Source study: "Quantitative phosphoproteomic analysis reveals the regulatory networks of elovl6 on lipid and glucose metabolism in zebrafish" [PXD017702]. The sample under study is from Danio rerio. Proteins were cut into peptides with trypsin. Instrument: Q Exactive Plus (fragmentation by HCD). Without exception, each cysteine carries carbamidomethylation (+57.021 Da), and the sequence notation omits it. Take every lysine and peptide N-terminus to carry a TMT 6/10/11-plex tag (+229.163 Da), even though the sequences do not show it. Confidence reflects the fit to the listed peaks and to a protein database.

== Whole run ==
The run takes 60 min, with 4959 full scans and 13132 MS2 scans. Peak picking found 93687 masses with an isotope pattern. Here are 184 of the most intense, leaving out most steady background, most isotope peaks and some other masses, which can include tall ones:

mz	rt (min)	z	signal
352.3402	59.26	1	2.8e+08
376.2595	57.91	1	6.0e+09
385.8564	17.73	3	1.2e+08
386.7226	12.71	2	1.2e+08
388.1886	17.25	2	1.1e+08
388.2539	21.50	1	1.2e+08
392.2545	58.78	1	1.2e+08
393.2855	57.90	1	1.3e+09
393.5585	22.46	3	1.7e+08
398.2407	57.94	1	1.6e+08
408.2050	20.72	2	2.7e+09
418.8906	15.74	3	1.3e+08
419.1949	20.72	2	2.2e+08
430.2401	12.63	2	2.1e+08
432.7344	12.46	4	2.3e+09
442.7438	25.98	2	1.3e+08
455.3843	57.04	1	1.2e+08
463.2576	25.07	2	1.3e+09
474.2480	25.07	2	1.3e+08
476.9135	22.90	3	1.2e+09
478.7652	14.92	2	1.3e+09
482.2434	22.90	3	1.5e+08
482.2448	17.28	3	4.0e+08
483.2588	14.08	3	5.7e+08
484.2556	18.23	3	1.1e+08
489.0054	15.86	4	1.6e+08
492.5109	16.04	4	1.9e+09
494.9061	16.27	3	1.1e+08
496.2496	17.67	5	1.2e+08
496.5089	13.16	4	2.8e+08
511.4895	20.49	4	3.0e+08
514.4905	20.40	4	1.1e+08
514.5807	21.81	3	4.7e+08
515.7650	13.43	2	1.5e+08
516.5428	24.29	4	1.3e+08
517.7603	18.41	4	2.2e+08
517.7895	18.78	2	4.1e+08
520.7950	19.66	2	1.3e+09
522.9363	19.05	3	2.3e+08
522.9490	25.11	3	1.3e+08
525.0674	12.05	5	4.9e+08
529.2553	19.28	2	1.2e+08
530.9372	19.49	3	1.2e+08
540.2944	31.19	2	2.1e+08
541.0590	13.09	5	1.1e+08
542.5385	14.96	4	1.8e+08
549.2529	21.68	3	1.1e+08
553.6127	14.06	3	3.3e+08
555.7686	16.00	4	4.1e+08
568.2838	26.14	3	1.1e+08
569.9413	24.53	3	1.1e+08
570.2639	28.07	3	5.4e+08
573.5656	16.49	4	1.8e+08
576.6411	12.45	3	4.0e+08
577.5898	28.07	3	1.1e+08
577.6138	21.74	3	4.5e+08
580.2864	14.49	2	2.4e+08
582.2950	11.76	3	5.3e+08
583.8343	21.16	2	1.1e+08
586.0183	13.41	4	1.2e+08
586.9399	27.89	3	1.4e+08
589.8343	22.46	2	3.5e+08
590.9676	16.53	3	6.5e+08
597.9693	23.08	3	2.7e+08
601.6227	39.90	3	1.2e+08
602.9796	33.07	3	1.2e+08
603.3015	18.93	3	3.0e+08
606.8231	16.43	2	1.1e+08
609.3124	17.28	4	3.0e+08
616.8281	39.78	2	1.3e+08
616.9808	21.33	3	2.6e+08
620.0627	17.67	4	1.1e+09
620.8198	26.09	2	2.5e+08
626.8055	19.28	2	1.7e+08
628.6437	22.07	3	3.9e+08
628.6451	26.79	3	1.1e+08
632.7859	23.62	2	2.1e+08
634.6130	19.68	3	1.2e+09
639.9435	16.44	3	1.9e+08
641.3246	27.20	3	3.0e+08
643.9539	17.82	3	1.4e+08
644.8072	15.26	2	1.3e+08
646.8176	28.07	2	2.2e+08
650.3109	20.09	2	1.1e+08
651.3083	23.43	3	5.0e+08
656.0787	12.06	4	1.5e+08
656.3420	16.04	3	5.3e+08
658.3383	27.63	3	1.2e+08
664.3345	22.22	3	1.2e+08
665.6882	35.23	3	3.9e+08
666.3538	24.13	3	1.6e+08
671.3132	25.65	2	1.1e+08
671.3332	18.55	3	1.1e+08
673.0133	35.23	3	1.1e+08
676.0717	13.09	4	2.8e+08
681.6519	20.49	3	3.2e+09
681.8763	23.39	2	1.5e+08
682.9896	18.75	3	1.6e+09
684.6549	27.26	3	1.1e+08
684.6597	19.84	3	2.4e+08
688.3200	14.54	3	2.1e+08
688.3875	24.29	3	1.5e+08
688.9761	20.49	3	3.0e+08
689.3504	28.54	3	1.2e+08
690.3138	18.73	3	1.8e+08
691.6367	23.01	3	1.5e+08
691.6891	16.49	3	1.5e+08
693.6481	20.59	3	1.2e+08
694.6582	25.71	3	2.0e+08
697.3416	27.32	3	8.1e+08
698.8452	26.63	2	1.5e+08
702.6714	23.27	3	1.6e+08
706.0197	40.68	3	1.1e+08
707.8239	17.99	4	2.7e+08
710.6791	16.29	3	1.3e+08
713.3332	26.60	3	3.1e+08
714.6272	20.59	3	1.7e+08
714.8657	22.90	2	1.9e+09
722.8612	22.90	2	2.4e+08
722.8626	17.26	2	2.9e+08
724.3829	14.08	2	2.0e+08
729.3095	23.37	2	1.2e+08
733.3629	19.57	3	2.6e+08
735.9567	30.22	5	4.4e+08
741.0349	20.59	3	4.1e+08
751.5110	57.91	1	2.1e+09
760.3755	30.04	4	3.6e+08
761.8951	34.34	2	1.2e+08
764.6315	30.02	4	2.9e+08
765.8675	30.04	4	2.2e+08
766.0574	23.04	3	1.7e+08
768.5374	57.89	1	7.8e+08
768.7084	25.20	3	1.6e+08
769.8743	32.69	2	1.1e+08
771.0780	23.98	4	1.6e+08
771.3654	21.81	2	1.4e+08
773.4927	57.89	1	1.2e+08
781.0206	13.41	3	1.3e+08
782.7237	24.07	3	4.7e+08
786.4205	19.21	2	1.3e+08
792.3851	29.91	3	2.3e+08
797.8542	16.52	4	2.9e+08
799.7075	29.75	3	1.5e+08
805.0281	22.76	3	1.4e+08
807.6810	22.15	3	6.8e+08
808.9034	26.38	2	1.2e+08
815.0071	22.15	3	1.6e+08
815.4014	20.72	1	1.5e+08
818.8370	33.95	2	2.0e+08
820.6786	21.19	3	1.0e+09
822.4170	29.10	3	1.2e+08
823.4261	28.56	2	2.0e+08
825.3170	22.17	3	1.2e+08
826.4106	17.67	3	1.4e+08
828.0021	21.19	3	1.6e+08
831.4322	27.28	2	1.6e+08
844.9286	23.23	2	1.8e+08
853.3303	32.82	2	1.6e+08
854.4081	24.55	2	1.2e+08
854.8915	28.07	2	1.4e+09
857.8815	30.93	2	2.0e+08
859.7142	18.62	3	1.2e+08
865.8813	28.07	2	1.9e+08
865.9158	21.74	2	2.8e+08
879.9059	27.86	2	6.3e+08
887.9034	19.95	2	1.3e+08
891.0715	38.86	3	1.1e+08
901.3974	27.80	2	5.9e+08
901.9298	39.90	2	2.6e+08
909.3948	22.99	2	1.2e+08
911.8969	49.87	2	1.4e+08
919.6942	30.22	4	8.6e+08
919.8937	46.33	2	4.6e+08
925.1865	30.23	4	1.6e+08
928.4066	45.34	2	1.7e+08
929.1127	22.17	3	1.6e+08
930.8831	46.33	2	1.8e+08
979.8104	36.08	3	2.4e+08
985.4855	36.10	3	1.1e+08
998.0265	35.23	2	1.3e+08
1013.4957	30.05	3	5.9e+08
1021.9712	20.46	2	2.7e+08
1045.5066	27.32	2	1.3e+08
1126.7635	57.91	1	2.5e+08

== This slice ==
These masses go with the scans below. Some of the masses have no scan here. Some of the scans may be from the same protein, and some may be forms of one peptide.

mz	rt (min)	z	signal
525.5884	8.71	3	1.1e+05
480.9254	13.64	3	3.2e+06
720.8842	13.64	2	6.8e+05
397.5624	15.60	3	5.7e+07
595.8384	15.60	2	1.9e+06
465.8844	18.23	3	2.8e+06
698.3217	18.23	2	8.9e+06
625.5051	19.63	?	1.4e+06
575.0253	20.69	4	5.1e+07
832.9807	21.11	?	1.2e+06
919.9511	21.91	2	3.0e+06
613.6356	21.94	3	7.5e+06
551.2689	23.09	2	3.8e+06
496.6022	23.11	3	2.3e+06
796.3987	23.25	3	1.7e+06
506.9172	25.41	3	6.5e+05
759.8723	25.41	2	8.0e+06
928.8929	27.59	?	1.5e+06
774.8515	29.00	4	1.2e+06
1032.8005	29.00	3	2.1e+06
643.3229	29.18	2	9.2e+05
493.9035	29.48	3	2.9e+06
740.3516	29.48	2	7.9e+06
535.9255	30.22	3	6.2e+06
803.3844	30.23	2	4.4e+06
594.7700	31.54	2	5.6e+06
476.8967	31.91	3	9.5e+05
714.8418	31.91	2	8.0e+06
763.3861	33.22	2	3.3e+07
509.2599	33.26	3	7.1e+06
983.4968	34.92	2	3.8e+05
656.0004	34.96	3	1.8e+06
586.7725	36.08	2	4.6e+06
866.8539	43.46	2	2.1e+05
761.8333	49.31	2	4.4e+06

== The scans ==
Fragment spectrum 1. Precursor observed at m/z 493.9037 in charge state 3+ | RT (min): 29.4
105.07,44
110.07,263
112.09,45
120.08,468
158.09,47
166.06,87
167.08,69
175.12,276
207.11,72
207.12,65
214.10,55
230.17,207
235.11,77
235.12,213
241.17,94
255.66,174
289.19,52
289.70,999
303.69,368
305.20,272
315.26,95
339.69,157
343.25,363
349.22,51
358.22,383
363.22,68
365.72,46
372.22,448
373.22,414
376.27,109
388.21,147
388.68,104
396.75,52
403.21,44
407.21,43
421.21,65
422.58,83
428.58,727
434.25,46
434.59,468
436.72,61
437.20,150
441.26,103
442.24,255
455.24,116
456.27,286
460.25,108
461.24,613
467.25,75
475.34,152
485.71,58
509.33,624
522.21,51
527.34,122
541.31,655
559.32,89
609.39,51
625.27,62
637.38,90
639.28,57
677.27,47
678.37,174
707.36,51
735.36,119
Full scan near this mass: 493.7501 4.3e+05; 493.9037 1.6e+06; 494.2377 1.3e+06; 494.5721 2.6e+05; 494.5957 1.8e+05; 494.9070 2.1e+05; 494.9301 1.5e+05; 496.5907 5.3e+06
Top hit: LPS[+79.9663]PHVS[+79.9663]PTR (99%)
Fragment assignments: 175.12 y1; 373.22 y3; 639.28 y5; 388.68 y6²⁺; 437.20 y7²⁺; 343.25 b1; 421.21 b5²⁺; 158.09 y1-NH3; 442.24 y4-H3PO4; 522.21 y4-H2O; 541.31 y5-H3PO4; 678.37 y6-H3PO4; 339.69 y6-H3PO4²⁺; 388.21 y7-H3PO4²⁺; 509.33 b3-H3PO4; 372.22 b5-H3PO4²⁺; 315.26 a1; 461.24 precursor-H3PO4³⁺; 207.12 int(PH-CO); 235.12 int(PH); 110.07 immonium H; 112.09 immonium R-NH3; 230.17 tag ion

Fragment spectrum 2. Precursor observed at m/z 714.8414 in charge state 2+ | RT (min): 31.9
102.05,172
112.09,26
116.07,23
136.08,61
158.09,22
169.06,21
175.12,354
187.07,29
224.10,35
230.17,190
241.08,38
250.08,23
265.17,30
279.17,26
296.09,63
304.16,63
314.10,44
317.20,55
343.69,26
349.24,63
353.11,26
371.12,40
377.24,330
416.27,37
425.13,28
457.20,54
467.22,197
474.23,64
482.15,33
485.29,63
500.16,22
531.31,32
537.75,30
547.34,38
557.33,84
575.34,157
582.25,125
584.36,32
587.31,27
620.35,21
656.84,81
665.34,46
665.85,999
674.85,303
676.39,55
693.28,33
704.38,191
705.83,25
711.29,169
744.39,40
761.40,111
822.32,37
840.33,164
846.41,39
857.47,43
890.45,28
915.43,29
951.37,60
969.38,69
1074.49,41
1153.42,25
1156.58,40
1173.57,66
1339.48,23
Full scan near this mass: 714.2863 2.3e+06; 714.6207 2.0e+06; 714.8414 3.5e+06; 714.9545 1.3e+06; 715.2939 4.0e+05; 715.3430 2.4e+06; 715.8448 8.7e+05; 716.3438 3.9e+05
Top hit: SVS[+79.9663]VCLPSDR (99%)
Fragment assignments: 175.12 y1; 474.23 y4; 587.31 y5; 846.41 y7; 317.20 b1; 416.27 b2; 158.09 y1-NH3; 457.20 y4-NH3; 915.43 y8-H3PO4; 485.29 b3-H3PO4; 584.36 b4-H3PO4; 744.39 b5-H3PO4; 857.47 b6-H3PO4; 1156.58 b9-H3PO4; 665.85 precursor-H3PO4²⁺; 705.83 precursor-H2O²⁺; 112.09 immonium R-NH3; 230.17 tag ion

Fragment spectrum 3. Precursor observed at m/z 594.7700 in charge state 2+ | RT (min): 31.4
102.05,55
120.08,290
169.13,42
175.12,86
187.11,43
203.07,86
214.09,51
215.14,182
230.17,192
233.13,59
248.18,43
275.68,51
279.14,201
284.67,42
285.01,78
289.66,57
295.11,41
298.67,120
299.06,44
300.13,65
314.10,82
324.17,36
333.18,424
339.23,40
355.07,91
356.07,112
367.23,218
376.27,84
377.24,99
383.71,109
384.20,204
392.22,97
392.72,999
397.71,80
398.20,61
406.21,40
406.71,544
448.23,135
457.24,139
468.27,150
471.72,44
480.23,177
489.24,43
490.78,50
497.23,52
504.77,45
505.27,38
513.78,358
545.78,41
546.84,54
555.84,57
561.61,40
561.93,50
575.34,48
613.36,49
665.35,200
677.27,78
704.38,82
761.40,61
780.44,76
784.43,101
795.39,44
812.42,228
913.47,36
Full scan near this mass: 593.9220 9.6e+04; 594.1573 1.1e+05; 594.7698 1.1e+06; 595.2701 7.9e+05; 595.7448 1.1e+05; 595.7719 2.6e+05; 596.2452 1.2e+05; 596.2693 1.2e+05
Top hit: HTQS[+79.9663]FM[+15.9949]L (85%); other (15%)
Fragment assignments: 279.14 y2; 367.23 b1; 468.27 b2; 215.14 y2-CH4SO; 665.35 b4-H3PO4; 333.18 b4-H3PO4²⁺; 812.42 b5-H3PO4; 406.71 b5-H3PO4²⁺; 480.23 b6-H3PO4²⁺; 339.23 a1; 545.78 precursor-H3PO4²⁺; 120.08 immonium F; 230.17 tag ion

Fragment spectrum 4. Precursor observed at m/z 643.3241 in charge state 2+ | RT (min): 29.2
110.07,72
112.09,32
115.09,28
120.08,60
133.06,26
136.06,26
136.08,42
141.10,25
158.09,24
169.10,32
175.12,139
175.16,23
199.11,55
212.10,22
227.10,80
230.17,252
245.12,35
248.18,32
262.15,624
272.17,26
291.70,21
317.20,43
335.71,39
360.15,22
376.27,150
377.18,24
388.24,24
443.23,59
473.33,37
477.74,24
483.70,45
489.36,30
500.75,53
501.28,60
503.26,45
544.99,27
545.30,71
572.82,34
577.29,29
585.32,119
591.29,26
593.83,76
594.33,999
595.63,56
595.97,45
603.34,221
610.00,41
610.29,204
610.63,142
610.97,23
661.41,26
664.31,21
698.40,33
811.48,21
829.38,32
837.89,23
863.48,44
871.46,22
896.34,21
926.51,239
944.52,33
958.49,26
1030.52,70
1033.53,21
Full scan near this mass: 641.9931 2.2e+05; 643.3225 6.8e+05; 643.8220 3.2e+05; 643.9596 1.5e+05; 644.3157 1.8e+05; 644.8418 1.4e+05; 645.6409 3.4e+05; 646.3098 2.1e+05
Top hit: SAGAS[+79.9663]LLDSR (85%); other (15%)
Fragment assignments: 175.12 y1; 262.15 y2; 377.18 y3; 317.20 b1; 388.24 b2; 158.09 y1-NH3; 245.12 y2-NH3; 360.15 y3-NH3; 871.46 y9-H3PO4; 585.32 b5-H3PO4; 698.40 b6-H3PO4; 811.48 b7-H3PO4; 926.51 b8-H3PO4; 594.33 precursor-H3PO4²⁺; 112.09 immonium R-NH3; 230.17 tag ion

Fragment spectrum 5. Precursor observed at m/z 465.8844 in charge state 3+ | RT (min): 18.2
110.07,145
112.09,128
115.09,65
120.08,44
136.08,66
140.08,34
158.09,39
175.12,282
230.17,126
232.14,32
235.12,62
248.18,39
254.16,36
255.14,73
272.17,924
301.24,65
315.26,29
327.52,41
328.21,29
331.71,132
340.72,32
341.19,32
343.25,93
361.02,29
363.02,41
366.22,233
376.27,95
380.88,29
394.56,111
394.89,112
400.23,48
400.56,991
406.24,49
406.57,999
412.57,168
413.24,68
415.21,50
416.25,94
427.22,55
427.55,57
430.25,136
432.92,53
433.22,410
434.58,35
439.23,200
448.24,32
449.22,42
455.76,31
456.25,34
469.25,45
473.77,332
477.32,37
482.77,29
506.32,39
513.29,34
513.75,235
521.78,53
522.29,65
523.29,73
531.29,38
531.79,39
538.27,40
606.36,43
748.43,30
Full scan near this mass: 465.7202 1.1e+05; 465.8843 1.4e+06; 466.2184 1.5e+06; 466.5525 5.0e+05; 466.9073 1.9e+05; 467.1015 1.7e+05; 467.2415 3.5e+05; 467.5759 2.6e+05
Top hit: IYRS[+79.9663]QS[+79.9663]PR (98%)
Fragment assignments: 175.12 y1; 272.17 y2; 343.25 b1; 506.32 b2; 331.71 b3²⁺; 415.21 b4²⁺; 158.09 y1-NH3; 254.16 y2-H2O; 255.14 y2-NH3; 341.19 y3-H3PO4; 469.25 y4-H3PO4; 366.22 b4-H3PO4²⁺; 430.25 b5-H3PO4²⁺; 513.75 b6-H3PO4²⁺; 315.26 a1; 433.22 precursor-H3PO4³⁺; 112.09 immonium R-NH3; 136.08 immonium Y; 230.17 tag ion

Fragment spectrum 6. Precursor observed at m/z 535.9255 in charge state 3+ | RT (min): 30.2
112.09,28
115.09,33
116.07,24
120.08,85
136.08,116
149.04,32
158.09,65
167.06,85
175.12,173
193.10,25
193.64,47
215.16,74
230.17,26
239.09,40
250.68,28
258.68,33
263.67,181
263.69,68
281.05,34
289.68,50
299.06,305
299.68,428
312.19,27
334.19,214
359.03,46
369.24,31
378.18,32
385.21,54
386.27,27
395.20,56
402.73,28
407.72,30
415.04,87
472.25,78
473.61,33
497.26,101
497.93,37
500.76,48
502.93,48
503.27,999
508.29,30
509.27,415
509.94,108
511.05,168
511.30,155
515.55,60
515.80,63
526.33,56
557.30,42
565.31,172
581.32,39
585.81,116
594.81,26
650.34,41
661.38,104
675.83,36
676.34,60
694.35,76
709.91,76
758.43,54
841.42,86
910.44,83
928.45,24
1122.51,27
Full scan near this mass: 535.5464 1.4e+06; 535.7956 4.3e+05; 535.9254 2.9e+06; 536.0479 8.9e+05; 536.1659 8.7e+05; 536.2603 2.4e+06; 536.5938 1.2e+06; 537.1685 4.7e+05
Top hit: RPDS[+79.9663]FEGLGYR (99%)
Fragment assignments: 175.12 y1; 395.20 y3; 508.29 y4; 565.31 y5; 694.35 y6; 841.42 y7; 386.27 b1; 193.64 b1²⁺; 299.68 b3²⁺; 158.09 y1-NH3; 378.18 y3-NH3; 676.34 y6-H2O; 910.44 y8-H3PO4; 1122.51 y10-H3PO4; 581.32 b3-NH3; 334.19 b4-H3PO4²⁺; 407.72 b5-H3PO4²⁺; 472.25 b6-H3PO4²⁺; 500.76 b7-H3PO4²⁺; 557.30 b8-H3PO4²⁺; 585.81 b9-H3PO4²⁺; 503.27 precursor-H3PO4³⁺; 112.09 immonium R-NH3; 120.08 immonium F; 136.08 immonium Y; 230.17 tag ion

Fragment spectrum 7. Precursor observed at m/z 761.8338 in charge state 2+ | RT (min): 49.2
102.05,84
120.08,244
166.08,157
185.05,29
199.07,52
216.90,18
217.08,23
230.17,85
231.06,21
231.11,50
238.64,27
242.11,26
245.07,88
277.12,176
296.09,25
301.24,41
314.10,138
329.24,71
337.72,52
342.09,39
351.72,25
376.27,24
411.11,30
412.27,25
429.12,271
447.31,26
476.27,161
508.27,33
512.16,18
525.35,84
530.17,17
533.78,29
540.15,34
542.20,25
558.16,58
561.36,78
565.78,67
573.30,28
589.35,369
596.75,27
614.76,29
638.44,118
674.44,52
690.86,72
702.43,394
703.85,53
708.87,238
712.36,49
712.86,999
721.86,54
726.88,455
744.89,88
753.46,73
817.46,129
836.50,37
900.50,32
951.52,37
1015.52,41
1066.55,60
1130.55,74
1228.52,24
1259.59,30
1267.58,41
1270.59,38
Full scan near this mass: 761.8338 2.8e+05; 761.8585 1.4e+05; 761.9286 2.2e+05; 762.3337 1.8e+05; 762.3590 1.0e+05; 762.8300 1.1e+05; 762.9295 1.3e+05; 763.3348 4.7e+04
Top hit: VM[+15.9949]LIDT[+79.9663]DDEF (99%)
Fragment assignments: 166.08 y1; 329.24 b1; 476.27 b2; 589.35 b3; 702.43 b4; 817.46 b5; 1228.52 b8; 277.12 y2-H2O; 412.27 b2-CH4SO; 525.35 b3-CH4SO; 638.44 b4-CH4SO; 753.46 b5-CH4SO; 900.50 b6-H3PO4; 1015.52 b7-H3PO4; 1130.55 b8-H3PO4; 1259.59 b9-H3PO4; 301.24 a1; 561.36 a3; 674.44 a4; 217.08 int(DE-CO); 231.06 int(DD); 245.07 int(DE); 102.05 immonium E; 120.08 immonium F; 230.17 tag ion

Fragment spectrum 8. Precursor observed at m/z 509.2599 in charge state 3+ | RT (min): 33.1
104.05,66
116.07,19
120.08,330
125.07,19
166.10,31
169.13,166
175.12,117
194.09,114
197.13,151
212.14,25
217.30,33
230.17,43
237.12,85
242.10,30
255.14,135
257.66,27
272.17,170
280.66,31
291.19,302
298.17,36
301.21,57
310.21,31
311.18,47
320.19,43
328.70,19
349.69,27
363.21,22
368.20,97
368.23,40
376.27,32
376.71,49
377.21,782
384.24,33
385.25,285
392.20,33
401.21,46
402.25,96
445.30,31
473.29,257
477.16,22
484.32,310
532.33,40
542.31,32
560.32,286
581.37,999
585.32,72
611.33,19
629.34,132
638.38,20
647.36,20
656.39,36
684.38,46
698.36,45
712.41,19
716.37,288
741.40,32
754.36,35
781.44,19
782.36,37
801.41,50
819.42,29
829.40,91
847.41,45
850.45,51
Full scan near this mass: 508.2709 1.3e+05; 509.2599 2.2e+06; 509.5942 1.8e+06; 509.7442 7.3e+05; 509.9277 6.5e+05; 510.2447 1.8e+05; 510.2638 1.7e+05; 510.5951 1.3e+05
Top hit: ATASSS[+79.9663]MPVLPR (85%); ATASS[+79.9663]SMPVLPR (10%)
Too few site-determining ions to place the modification firmly.
Fragment assignments (first sequence): 175.12 y1; 272.17 y2; 385.25 y3; 484.32 y4; 581.37 y5; 291.19 y5²⁺; 712.41 y6; 301.21 b1; 402.25 b2; 473.29 b3; 560.32 b4; 647.36 b5; 255.14 y2-NH3; 368.23 y3-NH3; 781.44 y7-H3PO4; 384.24 b2-H2O; 542.31 b4-H2O; 629.34 b5-H2O; 716.37 b6-H3PO4; 847.41 b7-H3PO4; 445.30 a3; 532.33 a4; 169.13 int(PV-CO); 197.13 int(PV); 310.21 int(PVL); 104.05 immonium M; 230.17 tag ion

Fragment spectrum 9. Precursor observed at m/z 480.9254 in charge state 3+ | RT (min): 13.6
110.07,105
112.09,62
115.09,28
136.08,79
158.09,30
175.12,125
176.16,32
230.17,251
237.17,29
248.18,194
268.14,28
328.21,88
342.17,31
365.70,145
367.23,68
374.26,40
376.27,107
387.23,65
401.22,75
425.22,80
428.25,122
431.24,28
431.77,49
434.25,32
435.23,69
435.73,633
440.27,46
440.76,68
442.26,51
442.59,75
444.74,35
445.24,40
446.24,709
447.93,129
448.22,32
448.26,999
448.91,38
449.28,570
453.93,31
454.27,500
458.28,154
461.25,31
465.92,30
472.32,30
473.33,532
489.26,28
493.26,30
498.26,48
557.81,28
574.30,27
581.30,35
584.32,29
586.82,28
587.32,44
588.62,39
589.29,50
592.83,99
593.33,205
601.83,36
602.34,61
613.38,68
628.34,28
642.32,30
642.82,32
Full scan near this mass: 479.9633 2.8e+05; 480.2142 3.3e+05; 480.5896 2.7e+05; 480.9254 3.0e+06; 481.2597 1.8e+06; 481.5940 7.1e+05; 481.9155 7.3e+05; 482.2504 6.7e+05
Top hit: TDQRAS[+79.9663]PK (99%)
Fragment assignments: 376.27 y1; 473.33 y2; 237.17 y2²⁺; 498.26 y6²⁺; 446.24 b2; 574.30 b3; 365.70 b4²⁺; 401.22 b5²⁺; 613.38 y4-H3PO4; 425.22 y5-H2O²⁺; 449.28 y6-H3PO4²⁺; 489.26 y6-H2O²⁺; 435.73 b6-H3PO4²⁺; 448.26 precursor-H3PO4³⁺; 112.09 immonium R-NH3; 230.17 tag ion

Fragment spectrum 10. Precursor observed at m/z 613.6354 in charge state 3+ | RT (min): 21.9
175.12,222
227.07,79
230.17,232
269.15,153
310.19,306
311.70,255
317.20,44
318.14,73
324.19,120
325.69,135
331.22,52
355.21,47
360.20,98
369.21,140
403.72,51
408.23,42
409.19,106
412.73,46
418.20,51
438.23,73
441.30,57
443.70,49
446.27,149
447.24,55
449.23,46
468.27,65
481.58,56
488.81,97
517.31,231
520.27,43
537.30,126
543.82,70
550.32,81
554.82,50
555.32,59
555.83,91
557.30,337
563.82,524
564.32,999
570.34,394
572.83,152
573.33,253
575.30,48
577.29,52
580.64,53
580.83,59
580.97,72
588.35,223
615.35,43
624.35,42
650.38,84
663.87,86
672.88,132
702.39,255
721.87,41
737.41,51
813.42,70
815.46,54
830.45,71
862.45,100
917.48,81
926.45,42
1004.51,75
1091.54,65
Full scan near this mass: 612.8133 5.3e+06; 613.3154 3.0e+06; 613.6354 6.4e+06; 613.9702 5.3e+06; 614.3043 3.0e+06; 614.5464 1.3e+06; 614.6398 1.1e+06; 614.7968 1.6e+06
Top hit: THS[+79.9663]LSSSQNAASALR (98%)
Fragment assignments: 175.12 y1; 446.27 y4; 517.31 y5; 588.35 y6; 702.39 y7; 830.45 y8; 917.48 y9; 1004.51 y10; 1091.54 y11; 331.22 b1; 468.27 b2; 318.14 b3²⁺; 418.20 b5²⁺; 813.42 y8-NH3; 537.30 b3-H3PO4; 269.15 b3-H3PO4²⁺; 650.38 b4-H3PO4; 325.69 b4-H3PO4²⁺; 737.41 b5-H3PO4; 369.21 b5-H3PO4²⁺; 409.19 b5-H2O²⁺; 412.73 b6-H3PO4²⁺; 520.27 b8-H3PO4²⁺; 577.29 b9-H3PO4²⁺; 580.97 precursor-H3PO4³⁺; 230.17 tag ion

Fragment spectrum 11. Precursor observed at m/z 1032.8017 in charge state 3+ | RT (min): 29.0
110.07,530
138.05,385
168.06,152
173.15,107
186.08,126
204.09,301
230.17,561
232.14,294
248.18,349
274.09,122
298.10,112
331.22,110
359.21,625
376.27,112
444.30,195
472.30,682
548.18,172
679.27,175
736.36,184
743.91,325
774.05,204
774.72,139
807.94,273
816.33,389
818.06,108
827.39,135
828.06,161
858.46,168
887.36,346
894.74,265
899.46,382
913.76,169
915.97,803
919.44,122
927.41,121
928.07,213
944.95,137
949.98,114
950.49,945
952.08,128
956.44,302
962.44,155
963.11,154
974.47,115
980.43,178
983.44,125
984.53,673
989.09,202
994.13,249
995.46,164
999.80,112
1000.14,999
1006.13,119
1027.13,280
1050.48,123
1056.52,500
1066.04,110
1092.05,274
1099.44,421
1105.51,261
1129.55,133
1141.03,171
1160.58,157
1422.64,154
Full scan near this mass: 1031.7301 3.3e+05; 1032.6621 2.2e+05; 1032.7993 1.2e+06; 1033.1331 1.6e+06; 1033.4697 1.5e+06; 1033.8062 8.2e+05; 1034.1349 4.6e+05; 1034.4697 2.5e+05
Top hit: ELPSQDTEKQTDS[+79.9663]PDAHCSDGQL (99%)
Fragment assignments: 679.27 y6; 816.33 y7; 887.36 y8; 1099.44 y10; 359.21 b1; 472.30 b2; 899.46 b6; 1129.55 b8; 743.91 b9²⁺; 807.94 b10²⁺; 858.46 b11²⁺; 915.97 b12²⁺; 1105.51 b15²⁺; 1141.03 b16²⁺; 1050.48 y17-H3PO4²⁺; 950.49 b13-H3PO4²⁺; 1056.52 b15-H3PO4²⁺; 1092.05 b16-H3PO4²⁺; 1160.58 b17-H3PO4²⁺; 331.22 a1; 444.30 a2; 1000.14 precursor-H3PO4³⁺; 1027.13 precursor-NH3³⁺; 298.10 int(HC); 110.07 immonium H; 230.17 tag ion

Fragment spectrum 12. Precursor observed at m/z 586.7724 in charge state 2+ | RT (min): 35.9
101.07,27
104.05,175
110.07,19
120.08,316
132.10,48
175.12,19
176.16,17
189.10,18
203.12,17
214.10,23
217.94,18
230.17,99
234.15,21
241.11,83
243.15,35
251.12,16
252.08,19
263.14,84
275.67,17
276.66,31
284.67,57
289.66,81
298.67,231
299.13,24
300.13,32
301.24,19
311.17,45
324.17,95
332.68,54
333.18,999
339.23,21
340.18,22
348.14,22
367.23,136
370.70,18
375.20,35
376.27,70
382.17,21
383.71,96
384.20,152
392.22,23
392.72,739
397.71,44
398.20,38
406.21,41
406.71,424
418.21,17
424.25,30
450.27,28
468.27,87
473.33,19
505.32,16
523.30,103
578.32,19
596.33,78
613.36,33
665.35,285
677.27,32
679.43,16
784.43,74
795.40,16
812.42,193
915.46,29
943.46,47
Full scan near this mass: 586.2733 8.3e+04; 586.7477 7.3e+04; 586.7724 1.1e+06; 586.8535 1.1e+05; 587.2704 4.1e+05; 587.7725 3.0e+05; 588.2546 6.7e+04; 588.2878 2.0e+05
Against scan 3, the neutral mass is about 16.00 Da lighter. Shared peaks include scan 3's b1 and b2. Shifted by that mass: scan 3's y2 to 263.14.
Top hit: HTQS[+79.9663]FML (90%)
Fragment assignments: 132.10 y1; 263.14 y2; 367.23 b1; 468.27 b2; 596.33 b3; 382.17 b4²⁺; 450.27 b2-H2O; 578.32 b3-H2O; 665.35 b4-H3PO4; 333.18 b4-H3PO4²⁺; 812.42 b5-H3PO4; 406.71 b5-H3PO4²⁺; 943.46 b6-H3PO4; 339.23 a1; 101.07 immonium Q; 104.05 immonium M; 110.07 immonium H; 120.08 immonium F; 230.17 tag ion

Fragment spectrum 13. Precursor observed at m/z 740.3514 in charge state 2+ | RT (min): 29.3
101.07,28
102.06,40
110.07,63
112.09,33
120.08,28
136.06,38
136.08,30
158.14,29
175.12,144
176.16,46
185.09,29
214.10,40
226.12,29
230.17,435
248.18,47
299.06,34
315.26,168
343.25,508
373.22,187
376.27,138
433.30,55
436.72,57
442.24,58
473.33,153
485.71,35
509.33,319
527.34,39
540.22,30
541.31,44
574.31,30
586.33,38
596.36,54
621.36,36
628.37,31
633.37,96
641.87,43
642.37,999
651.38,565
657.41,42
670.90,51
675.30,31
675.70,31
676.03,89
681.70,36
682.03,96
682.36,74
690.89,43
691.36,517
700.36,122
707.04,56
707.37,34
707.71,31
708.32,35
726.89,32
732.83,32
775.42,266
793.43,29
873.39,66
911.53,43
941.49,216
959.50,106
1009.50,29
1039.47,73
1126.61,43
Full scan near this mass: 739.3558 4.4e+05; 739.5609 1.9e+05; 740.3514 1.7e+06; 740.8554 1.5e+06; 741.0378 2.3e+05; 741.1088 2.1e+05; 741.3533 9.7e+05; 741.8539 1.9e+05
Same neutral mass as scan 1, at another charge and at about the same time. The peaks in common include scan 1's b1, y1 and y3.
Top hit: LPS[+79.9663]PHVS[+79.9663]PTR (99%)
Fragment assignments: 175.12 y1; 373.22 y3; 540.22 y4; 873.39 y7; 343.25 b1; 442.24 y4-H3PO4; 541.31 y5-H3PO4; 775.42 y7-H3PO4; 1039.47 y9-H3PO4; 509.33 b3-H3PO4; 1009.50 b7-H3PO4; 315.26 a1; 691.36 precursor-H3PO4²⁺; 110.07 immonium H; 112.09 immonium R-NH3; 230.17 tag ion

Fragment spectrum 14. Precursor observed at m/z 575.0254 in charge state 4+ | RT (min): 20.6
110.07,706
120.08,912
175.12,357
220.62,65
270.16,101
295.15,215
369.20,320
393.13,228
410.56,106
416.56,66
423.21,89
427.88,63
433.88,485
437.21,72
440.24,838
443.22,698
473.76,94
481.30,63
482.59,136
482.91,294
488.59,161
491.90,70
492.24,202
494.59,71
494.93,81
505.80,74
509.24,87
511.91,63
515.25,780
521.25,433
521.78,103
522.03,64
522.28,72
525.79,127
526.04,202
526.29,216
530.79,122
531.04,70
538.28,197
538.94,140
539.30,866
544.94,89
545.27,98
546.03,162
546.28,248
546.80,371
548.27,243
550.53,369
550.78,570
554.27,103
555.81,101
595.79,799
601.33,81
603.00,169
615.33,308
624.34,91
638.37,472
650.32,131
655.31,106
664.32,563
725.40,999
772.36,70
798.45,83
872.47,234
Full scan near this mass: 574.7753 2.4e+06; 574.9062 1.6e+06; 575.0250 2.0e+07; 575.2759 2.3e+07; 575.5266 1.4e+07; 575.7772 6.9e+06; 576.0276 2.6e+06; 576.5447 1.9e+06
Top hit: no peptide assigned

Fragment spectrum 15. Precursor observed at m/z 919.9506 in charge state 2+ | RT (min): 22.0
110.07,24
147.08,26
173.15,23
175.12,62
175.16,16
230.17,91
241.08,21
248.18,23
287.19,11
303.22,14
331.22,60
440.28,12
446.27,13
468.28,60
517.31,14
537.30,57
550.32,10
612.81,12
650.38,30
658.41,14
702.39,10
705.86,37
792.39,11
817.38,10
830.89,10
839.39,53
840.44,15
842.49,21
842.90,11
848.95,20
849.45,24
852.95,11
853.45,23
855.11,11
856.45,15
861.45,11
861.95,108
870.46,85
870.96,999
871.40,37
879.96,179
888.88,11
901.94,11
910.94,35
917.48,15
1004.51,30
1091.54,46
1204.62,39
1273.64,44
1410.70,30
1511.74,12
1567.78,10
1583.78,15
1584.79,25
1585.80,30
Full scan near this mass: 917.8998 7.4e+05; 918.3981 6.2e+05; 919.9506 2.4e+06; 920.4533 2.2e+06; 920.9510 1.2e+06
Same neutral mass as scan 10, at another charge and at about the same time. The peaks in common include that scan's b2, y1, y4, y5, y7, y9, y10 and y11.
Top hit: THS[+79.9663]LSSSQNAASALR (99%)
Fragment assignments: 175.12 y1; 446.27 y4; 517.31 y5; 702.39 y7; 917.48 y9; 1004.51 y10; 1091.54 y11; 1204.62 y12; 331.22 b1; 468.28 b2; 1273.64 y13-H3PO4; 1410.70 y14-H3PO4; 705.86 y14-H3PO4²⁺; 537.30 b3-H3PO4; 650.38 b4-H3PO4; 817.38 b5-H2O; 612.81 b10-H3PO4²⁺; 303.22 a1; 440.28 a2; 870.96 precursor-H3PO4²⁺; 910.94 precursor-H2O²⁺; 110.07 immonium H; 230.17 tag ion

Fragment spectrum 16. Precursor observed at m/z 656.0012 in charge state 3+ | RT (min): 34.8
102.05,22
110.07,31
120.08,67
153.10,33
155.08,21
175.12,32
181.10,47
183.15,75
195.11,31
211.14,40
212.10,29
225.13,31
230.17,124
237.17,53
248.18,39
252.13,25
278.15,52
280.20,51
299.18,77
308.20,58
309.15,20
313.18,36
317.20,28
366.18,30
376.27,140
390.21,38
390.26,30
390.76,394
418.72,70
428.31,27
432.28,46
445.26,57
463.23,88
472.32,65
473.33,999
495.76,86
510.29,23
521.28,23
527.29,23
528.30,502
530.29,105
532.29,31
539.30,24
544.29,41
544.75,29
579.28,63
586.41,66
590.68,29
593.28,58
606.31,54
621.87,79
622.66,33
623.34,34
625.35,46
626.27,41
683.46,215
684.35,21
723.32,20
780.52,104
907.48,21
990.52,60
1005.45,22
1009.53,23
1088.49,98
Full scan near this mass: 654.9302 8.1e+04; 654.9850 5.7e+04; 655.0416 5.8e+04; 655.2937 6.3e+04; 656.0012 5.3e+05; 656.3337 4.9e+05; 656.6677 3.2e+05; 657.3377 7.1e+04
Top hit: SQT[+79.9663]PPGGAT[+79.9663]PPIPK (99%)
Fragment assignments: 376.27 y1; 473.33 y2; 237.17 y2²⁺; 586.41 y3; 683.46 y4; 780.52 y5; 390.76 y5²⁺; 317.20 b1; 445.26 b2; 626.27 b3; 723.32 b4; 1005.45 b8; 432.28 y6-H3PO4²⁺; 621.87 y11-H3PO4²⁺; 528.30 b3-H3PO4; 625.35 b4-H3PO4; 907.48 b8-H3PO4; 1088.49 b9-H3PO4; 623.34 precursor-H3PO4³⁺; 155.08 int(PG); 183.15 int(PI-CO); 195.11 int(PP); 211.14 int(PI); 212.10 int(PGG); 252.13 int(PPG); 308.20 int(PPI); 309.15 int(PPGG); 230.17 tag ion

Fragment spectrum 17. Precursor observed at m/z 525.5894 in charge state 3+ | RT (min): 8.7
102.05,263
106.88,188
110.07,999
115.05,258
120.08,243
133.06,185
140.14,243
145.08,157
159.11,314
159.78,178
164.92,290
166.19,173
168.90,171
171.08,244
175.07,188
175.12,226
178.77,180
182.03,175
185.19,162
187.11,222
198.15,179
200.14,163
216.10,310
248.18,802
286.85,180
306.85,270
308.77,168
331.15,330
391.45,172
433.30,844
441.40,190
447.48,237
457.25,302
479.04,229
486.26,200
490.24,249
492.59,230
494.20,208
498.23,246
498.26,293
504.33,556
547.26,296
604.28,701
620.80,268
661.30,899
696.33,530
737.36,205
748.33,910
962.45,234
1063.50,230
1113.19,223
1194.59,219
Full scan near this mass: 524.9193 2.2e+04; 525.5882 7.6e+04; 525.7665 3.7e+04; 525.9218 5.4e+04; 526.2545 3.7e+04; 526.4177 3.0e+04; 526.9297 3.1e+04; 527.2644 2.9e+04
Top hit: no reliable match

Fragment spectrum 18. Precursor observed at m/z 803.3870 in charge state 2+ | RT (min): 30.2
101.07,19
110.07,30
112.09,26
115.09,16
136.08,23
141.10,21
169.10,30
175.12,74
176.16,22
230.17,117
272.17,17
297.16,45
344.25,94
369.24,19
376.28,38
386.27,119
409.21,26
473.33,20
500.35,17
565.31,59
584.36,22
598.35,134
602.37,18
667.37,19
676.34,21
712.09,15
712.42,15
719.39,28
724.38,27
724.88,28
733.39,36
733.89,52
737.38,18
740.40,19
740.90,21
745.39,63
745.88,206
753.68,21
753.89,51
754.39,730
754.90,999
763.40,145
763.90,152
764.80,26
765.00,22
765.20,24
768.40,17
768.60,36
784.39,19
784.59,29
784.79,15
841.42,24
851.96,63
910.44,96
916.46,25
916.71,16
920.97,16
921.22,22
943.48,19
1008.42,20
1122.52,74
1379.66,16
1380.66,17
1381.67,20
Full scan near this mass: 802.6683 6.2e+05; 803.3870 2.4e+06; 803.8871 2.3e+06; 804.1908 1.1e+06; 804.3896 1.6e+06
Same neutral mass as scan 6, at another charge and at about the same time. Recurring here: that scan's b1, y1, y5 and y7.
Top hit: RPDS[+79.9663]FEGLGYR (99%)
Fragment assignments: 175.12 y1; 565.31 y5; 841.42 y7; 1008.42 y8; 386.27 b1; 598.35 b3; 676.34 y6-H2O; 910.44 y8-H3PO4; 1122.52 y10-H3PO4; 667.37 b4-H3PO4; 943.48 b6-H3PO4; 754.39 precursor-H3PO4²⁺; 112.09 immonium R-NH3; 136.08 immonium Y; 230.17 tag ion; 754.90 precursor-H3PO4²⁺ iso1

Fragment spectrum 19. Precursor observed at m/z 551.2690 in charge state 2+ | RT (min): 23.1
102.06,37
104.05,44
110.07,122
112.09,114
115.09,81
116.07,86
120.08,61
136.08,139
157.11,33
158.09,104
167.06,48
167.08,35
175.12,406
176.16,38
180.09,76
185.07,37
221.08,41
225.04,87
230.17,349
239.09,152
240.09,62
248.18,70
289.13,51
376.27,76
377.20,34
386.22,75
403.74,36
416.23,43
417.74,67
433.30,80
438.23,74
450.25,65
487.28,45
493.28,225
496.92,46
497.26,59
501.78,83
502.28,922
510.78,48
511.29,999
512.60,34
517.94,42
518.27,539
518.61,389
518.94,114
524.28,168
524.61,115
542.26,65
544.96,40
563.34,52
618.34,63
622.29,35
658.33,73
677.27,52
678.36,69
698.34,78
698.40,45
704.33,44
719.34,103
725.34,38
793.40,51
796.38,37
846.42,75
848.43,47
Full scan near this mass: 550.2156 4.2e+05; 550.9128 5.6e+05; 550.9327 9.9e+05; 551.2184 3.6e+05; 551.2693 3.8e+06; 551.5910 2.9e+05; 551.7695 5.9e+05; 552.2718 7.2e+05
Top hit: S[+79.9663]SGALAMR (55%); SS[+79.9663]GALAMR (45%)
Too few site-determining ions to place the modification firmly.
Fragment assignments (first sequence): 175.12 y1; 377.20 y3; 618.34 y6; 725.34 b5; 796.38 b6; 157.11 y1-H2O; 158.09 y1-NH3; 289.13 y2-NH3; 386.22 b2-H3PO4; 698.40 b6-H3PO4; 502.28 precursor-H3PO4²⁺; 542.26 precursor-H2O²⁺; 104.05 immonium M; 112.09 immonium R-NH3; 230.17 tag ion

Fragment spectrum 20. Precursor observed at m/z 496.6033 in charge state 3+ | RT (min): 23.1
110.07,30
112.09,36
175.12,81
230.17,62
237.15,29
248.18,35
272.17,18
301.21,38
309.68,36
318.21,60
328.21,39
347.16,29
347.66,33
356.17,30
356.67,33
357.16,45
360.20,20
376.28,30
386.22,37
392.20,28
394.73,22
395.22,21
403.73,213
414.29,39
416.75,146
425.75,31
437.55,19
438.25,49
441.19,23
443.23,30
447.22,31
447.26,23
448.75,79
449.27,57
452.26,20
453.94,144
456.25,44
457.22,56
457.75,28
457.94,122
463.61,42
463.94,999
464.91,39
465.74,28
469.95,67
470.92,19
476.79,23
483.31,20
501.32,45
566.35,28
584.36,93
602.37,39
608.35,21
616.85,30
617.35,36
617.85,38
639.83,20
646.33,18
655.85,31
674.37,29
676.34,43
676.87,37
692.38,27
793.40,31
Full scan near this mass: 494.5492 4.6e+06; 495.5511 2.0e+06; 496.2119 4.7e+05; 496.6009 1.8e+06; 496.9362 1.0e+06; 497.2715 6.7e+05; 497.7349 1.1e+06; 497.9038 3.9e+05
Top hit: ALST[+79.9663]PPRPPSR (80%); ALSTPPRPPS[+79.9663]R (15%)
Too few site-determining ions to place the modification firmly.
Fragment assignments (first sequence): 175.12 y1; 456.25 y4; 403.73 y7²⁺; 301.21 b1; 414.29 b2; 501.32 b3; 438.25 y4-H2O; 692.38 y6-NH3; 394.73 y7-H2O²⁺; 395.22 y7-NH3²⁺; 483.31 b3-H2O; 584.36 b4-H3PO4; 463.94 precursor-H3PO4³⁺; 112.09 immonium R-NH3; 230.17 tag ion

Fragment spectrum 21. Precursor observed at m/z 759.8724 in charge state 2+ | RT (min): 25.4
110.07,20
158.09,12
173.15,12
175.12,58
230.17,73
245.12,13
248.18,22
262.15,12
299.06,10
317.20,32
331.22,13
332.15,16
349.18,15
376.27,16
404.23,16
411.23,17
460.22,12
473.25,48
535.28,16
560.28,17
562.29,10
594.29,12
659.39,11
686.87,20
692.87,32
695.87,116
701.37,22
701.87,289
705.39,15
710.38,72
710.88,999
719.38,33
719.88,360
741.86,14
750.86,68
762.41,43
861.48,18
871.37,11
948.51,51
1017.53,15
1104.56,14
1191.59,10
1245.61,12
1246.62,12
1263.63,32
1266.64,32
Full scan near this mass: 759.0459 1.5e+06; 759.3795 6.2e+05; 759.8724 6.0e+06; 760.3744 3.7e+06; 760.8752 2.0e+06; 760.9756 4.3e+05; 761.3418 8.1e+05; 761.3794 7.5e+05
Top hit: SSS[+79.9663]SVGGLSVSSR (98%)
Fragment assignments: 175.12 y1; 262.15 y2; 349.18 y3; 535.28 y5; 705.39 y7; 762.41 y8; 861.48 y9; 948.51 y10; 317.20 b1; 404.23 b2; 871.37 b7; 158.09 y1-NH3; 245.12 y2-NH3; 332.15 y3-NH3; 1017.53 y11-H3PO4; 1104.56 y12-H3PO4; 473.25 b3-H3PO4; 560.28 b4-H3PO4; 710.88 precursor-H3PO4²⁺; 750.86 precursor-H2O²⁺; 230.17 tag ion

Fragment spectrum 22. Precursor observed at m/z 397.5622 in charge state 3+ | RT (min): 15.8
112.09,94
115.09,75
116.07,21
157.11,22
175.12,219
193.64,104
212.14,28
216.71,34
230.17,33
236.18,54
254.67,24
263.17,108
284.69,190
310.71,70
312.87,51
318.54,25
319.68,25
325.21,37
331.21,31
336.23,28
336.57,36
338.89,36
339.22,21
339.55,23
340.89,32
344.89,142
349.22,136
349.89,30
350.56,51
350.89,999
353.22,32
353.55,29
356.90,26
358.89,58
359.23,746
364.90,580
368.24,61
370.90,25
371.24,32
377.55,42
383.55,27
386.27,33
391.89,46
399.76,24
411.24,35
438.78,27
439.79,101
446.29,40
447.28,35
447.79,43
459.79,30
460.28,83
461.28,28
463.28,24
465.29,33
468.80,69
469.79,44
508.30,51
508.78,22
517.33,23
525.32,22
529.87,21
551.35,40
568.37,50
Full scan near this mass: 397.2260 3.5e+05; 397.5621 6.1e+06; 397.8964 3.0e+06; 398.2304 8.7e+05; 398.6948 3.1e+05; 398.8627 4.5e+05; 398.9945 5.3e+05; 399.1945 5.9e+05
Top hit: RLS[+79.9663]PPRR (85%); other (15%)
Fragment assignments: 175.12 y1; 525.32 y4; 263.17 y4²⁺; 386.27 b1; 193.64 b1²⁺; 508.78 b6²⁺; 157.11 y1-H2O; 411.24 y3-NH3; 508.30 y4-NH3; 568.37 b3-H3PO4; 284.69 b3-H3PO4²⁺; 459.79 b6-H3PO4²⁺; 364.90 precursor-H3PO4³⁺; 391.89 precursor-NH3³⁺; 112.09 immonium R-NH3; 230.17 tag ion

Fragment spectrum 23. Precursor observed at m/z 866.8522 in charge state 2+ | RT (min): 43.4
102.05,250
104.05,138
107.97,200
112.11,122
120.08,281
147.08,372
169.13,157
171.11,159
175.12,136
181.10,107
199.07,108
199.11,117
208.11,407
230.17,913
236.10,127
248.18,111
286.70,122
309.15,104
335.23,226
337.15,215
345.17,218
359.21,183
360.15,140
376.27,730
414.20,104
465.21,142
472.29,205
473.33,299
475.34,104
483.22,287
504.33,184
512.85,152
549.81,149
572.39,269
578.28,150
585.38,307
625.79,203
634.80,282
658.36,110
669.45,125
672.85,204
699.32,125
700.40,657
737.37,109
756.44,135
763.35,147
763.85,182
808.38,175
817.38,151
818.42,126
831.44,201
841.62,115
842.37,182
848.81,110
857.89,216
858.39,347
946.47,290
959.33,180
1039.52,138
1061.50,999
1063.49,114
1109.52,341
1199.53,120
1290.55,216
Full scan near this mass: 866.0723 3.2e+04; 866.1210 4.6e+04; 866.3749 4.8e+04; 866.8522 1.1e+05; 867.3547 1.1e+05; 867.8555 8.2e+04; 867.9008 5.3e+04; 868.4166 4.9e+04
Top hit: ELLDMDDCS[+79.9663]PTQ (99%)
Fragment assignments: 147.08 y1; 345.17 y3; 359.21 b1; 472.29 b2; 585.38 b3; 700.40 b4; 831.44 b5; 946.47 b6; 1061.50 b7; 414.20 y4-H3PO4; 1290.55 b9-H3PO4; 102.05 immonium E; 104.05 immonium M; 230.17 tag ion

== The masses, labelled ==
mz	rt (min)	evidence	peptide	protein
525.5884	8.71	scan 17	unlabelled	-
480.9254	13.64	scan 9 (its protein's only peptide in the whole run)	TDQRAS[+79.9663]PK	stx12 (rests on one peptide)
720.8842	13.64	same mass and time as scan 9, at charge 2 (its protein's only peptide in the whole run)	TDQRAS[+79.9663]PK	stx12 (rests on one peptide)
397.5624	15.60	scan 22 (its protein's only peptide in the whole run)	RLS[+79.9663]PPRR	rnps1 (rests on one peptide)
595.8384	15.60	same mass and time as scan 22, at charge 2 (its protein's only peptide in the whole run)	RLS[+79.9663]PPRR	rnps1 (rests on one peptide)
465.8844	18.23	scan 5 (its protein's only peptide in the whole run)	IYRS[+79.9663]QS[+79.9663]PR	gpatch8 (rests on one peptide)
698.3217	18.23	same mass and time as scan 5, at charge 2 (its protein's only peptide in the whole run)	IYRS[+79.9663]QS[+79.9663]PR	gpatch8 (rests on one peptide)
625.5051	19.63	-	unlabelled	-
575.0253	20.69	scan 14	unlabelled	-
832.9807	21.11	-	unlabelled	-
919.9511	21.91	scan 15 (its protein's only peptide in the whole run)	THS[+79.9663]LSSSQNAASALR	rab3ip (rests on one peptide)
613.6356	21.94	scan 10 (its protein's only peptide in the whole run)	THS[+79.9663]LSSSQNAASALR	rab3ip (rests on one peptide)
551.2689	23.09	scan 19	S[+79.9663]SGALAMR (site uncertain)	ei24
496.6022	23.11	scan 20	ALST[+79.9663]PPRPPSR (site uncertain)	birc6
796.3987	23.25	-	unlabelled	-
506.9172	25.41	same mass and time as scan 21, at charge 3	SSS[+79.9663]SVGGLSVSSR	dock2
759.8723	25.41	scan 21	SSS[+79.9663]SVGGLSVSSR	dock2
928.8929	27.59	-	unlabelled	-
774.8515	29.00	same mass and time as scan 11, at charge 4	ELPSQDTEKQTDS[+79.9663]PDAHCSDGQL	birc6
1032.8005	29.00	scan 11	ELPSQDTEKQTDS[+79.9663]PDAHCSDGQL	birc6
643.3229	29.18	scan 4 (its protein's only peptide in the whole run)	SAGAS[+79.9663]LLDSR	fkbp8 (rests on one peptide)
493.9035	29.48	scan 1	LPS[+79.9663]PHVS[+79.9663]PTR	ei24
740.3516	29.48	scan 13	LPS[+79.9663]PHVS[+79.9663]PTR	ei24
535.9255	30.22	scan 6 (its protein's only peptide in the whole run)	RPDS[+79.9663]FEGLGYR	slc25a46 (rests on one peptide)
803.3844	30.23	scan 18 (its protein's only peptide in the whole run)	RPDS[+79.9663]FEGLGYR	slc25a46 (rests on one peptide)
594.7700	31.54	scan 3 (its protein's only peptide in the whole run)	HTQS[+79.9663]FM[+15.9949]L	jam2a (rests on one peptide)
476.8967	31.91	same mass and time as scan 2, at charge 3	SVS[+79.9663]VCLPSDR	dock2
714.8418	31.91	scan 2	SVS[+79.9663]VCLPSDR	dock2
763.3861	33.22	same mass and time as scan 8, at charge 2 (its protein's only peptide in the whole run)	ATASSS[+79.9663]MPVLPR (site uncertain)	pard6b (rests on one peptide)
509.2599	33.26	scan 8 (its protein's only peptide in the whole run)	ATASSS[+79.9663]MPVLPR (site uncertain)	pard6b (rests on one peptide)
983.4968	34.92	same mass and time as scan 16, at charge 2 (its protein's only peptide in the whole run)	SQT[+79.9663]PPGGAT[+79.9663]PPIPK	med1 (rests on one peptide)
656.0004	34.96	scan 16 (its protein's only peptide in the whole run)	SQT[+79.9663]PPGGAT[+79.9663]PPIPK	med1 (rests on one peptide)
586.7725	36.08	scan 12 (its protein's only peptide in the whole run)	HTQS[+79.9663]FML	jam2a (rests on one peptide)
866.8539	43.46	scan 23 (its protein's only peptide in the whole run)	ELLDMDDCS[+79.9663]PTQ	pgbd5 (rests on one peptide)
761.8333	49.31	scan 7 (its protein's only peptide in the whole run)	VM[+15.9949]LIDT[+79.9663]DDEF	tmem184a (rests on one peptide)

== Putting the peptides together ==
- Scans 1, 13 and 19: 2 peptides of Etoposide-induced protein 2.4 homolog (ei24, Q568A1). These scans cover residues 45-52 and 324-333 of its 340 residues.
- Scans 2 and 21: 2 peptides of Dedicator of cytokinesis protein 2 isoform X1 (dock2, A0AC58H981). These scans cover residues 588-600 and 1781-1790 of its 1827 residues.
- Scans 11 and 20: 2 peptides of Dual E2 ubiquitin-conjugating enzyme/E3 ubiquitin-protein ligase BIRC6 isoform X1 (birc6, A0ACD6B748). These scans cover residues 3999-4009 and 4907-4929 of its 4929 residues.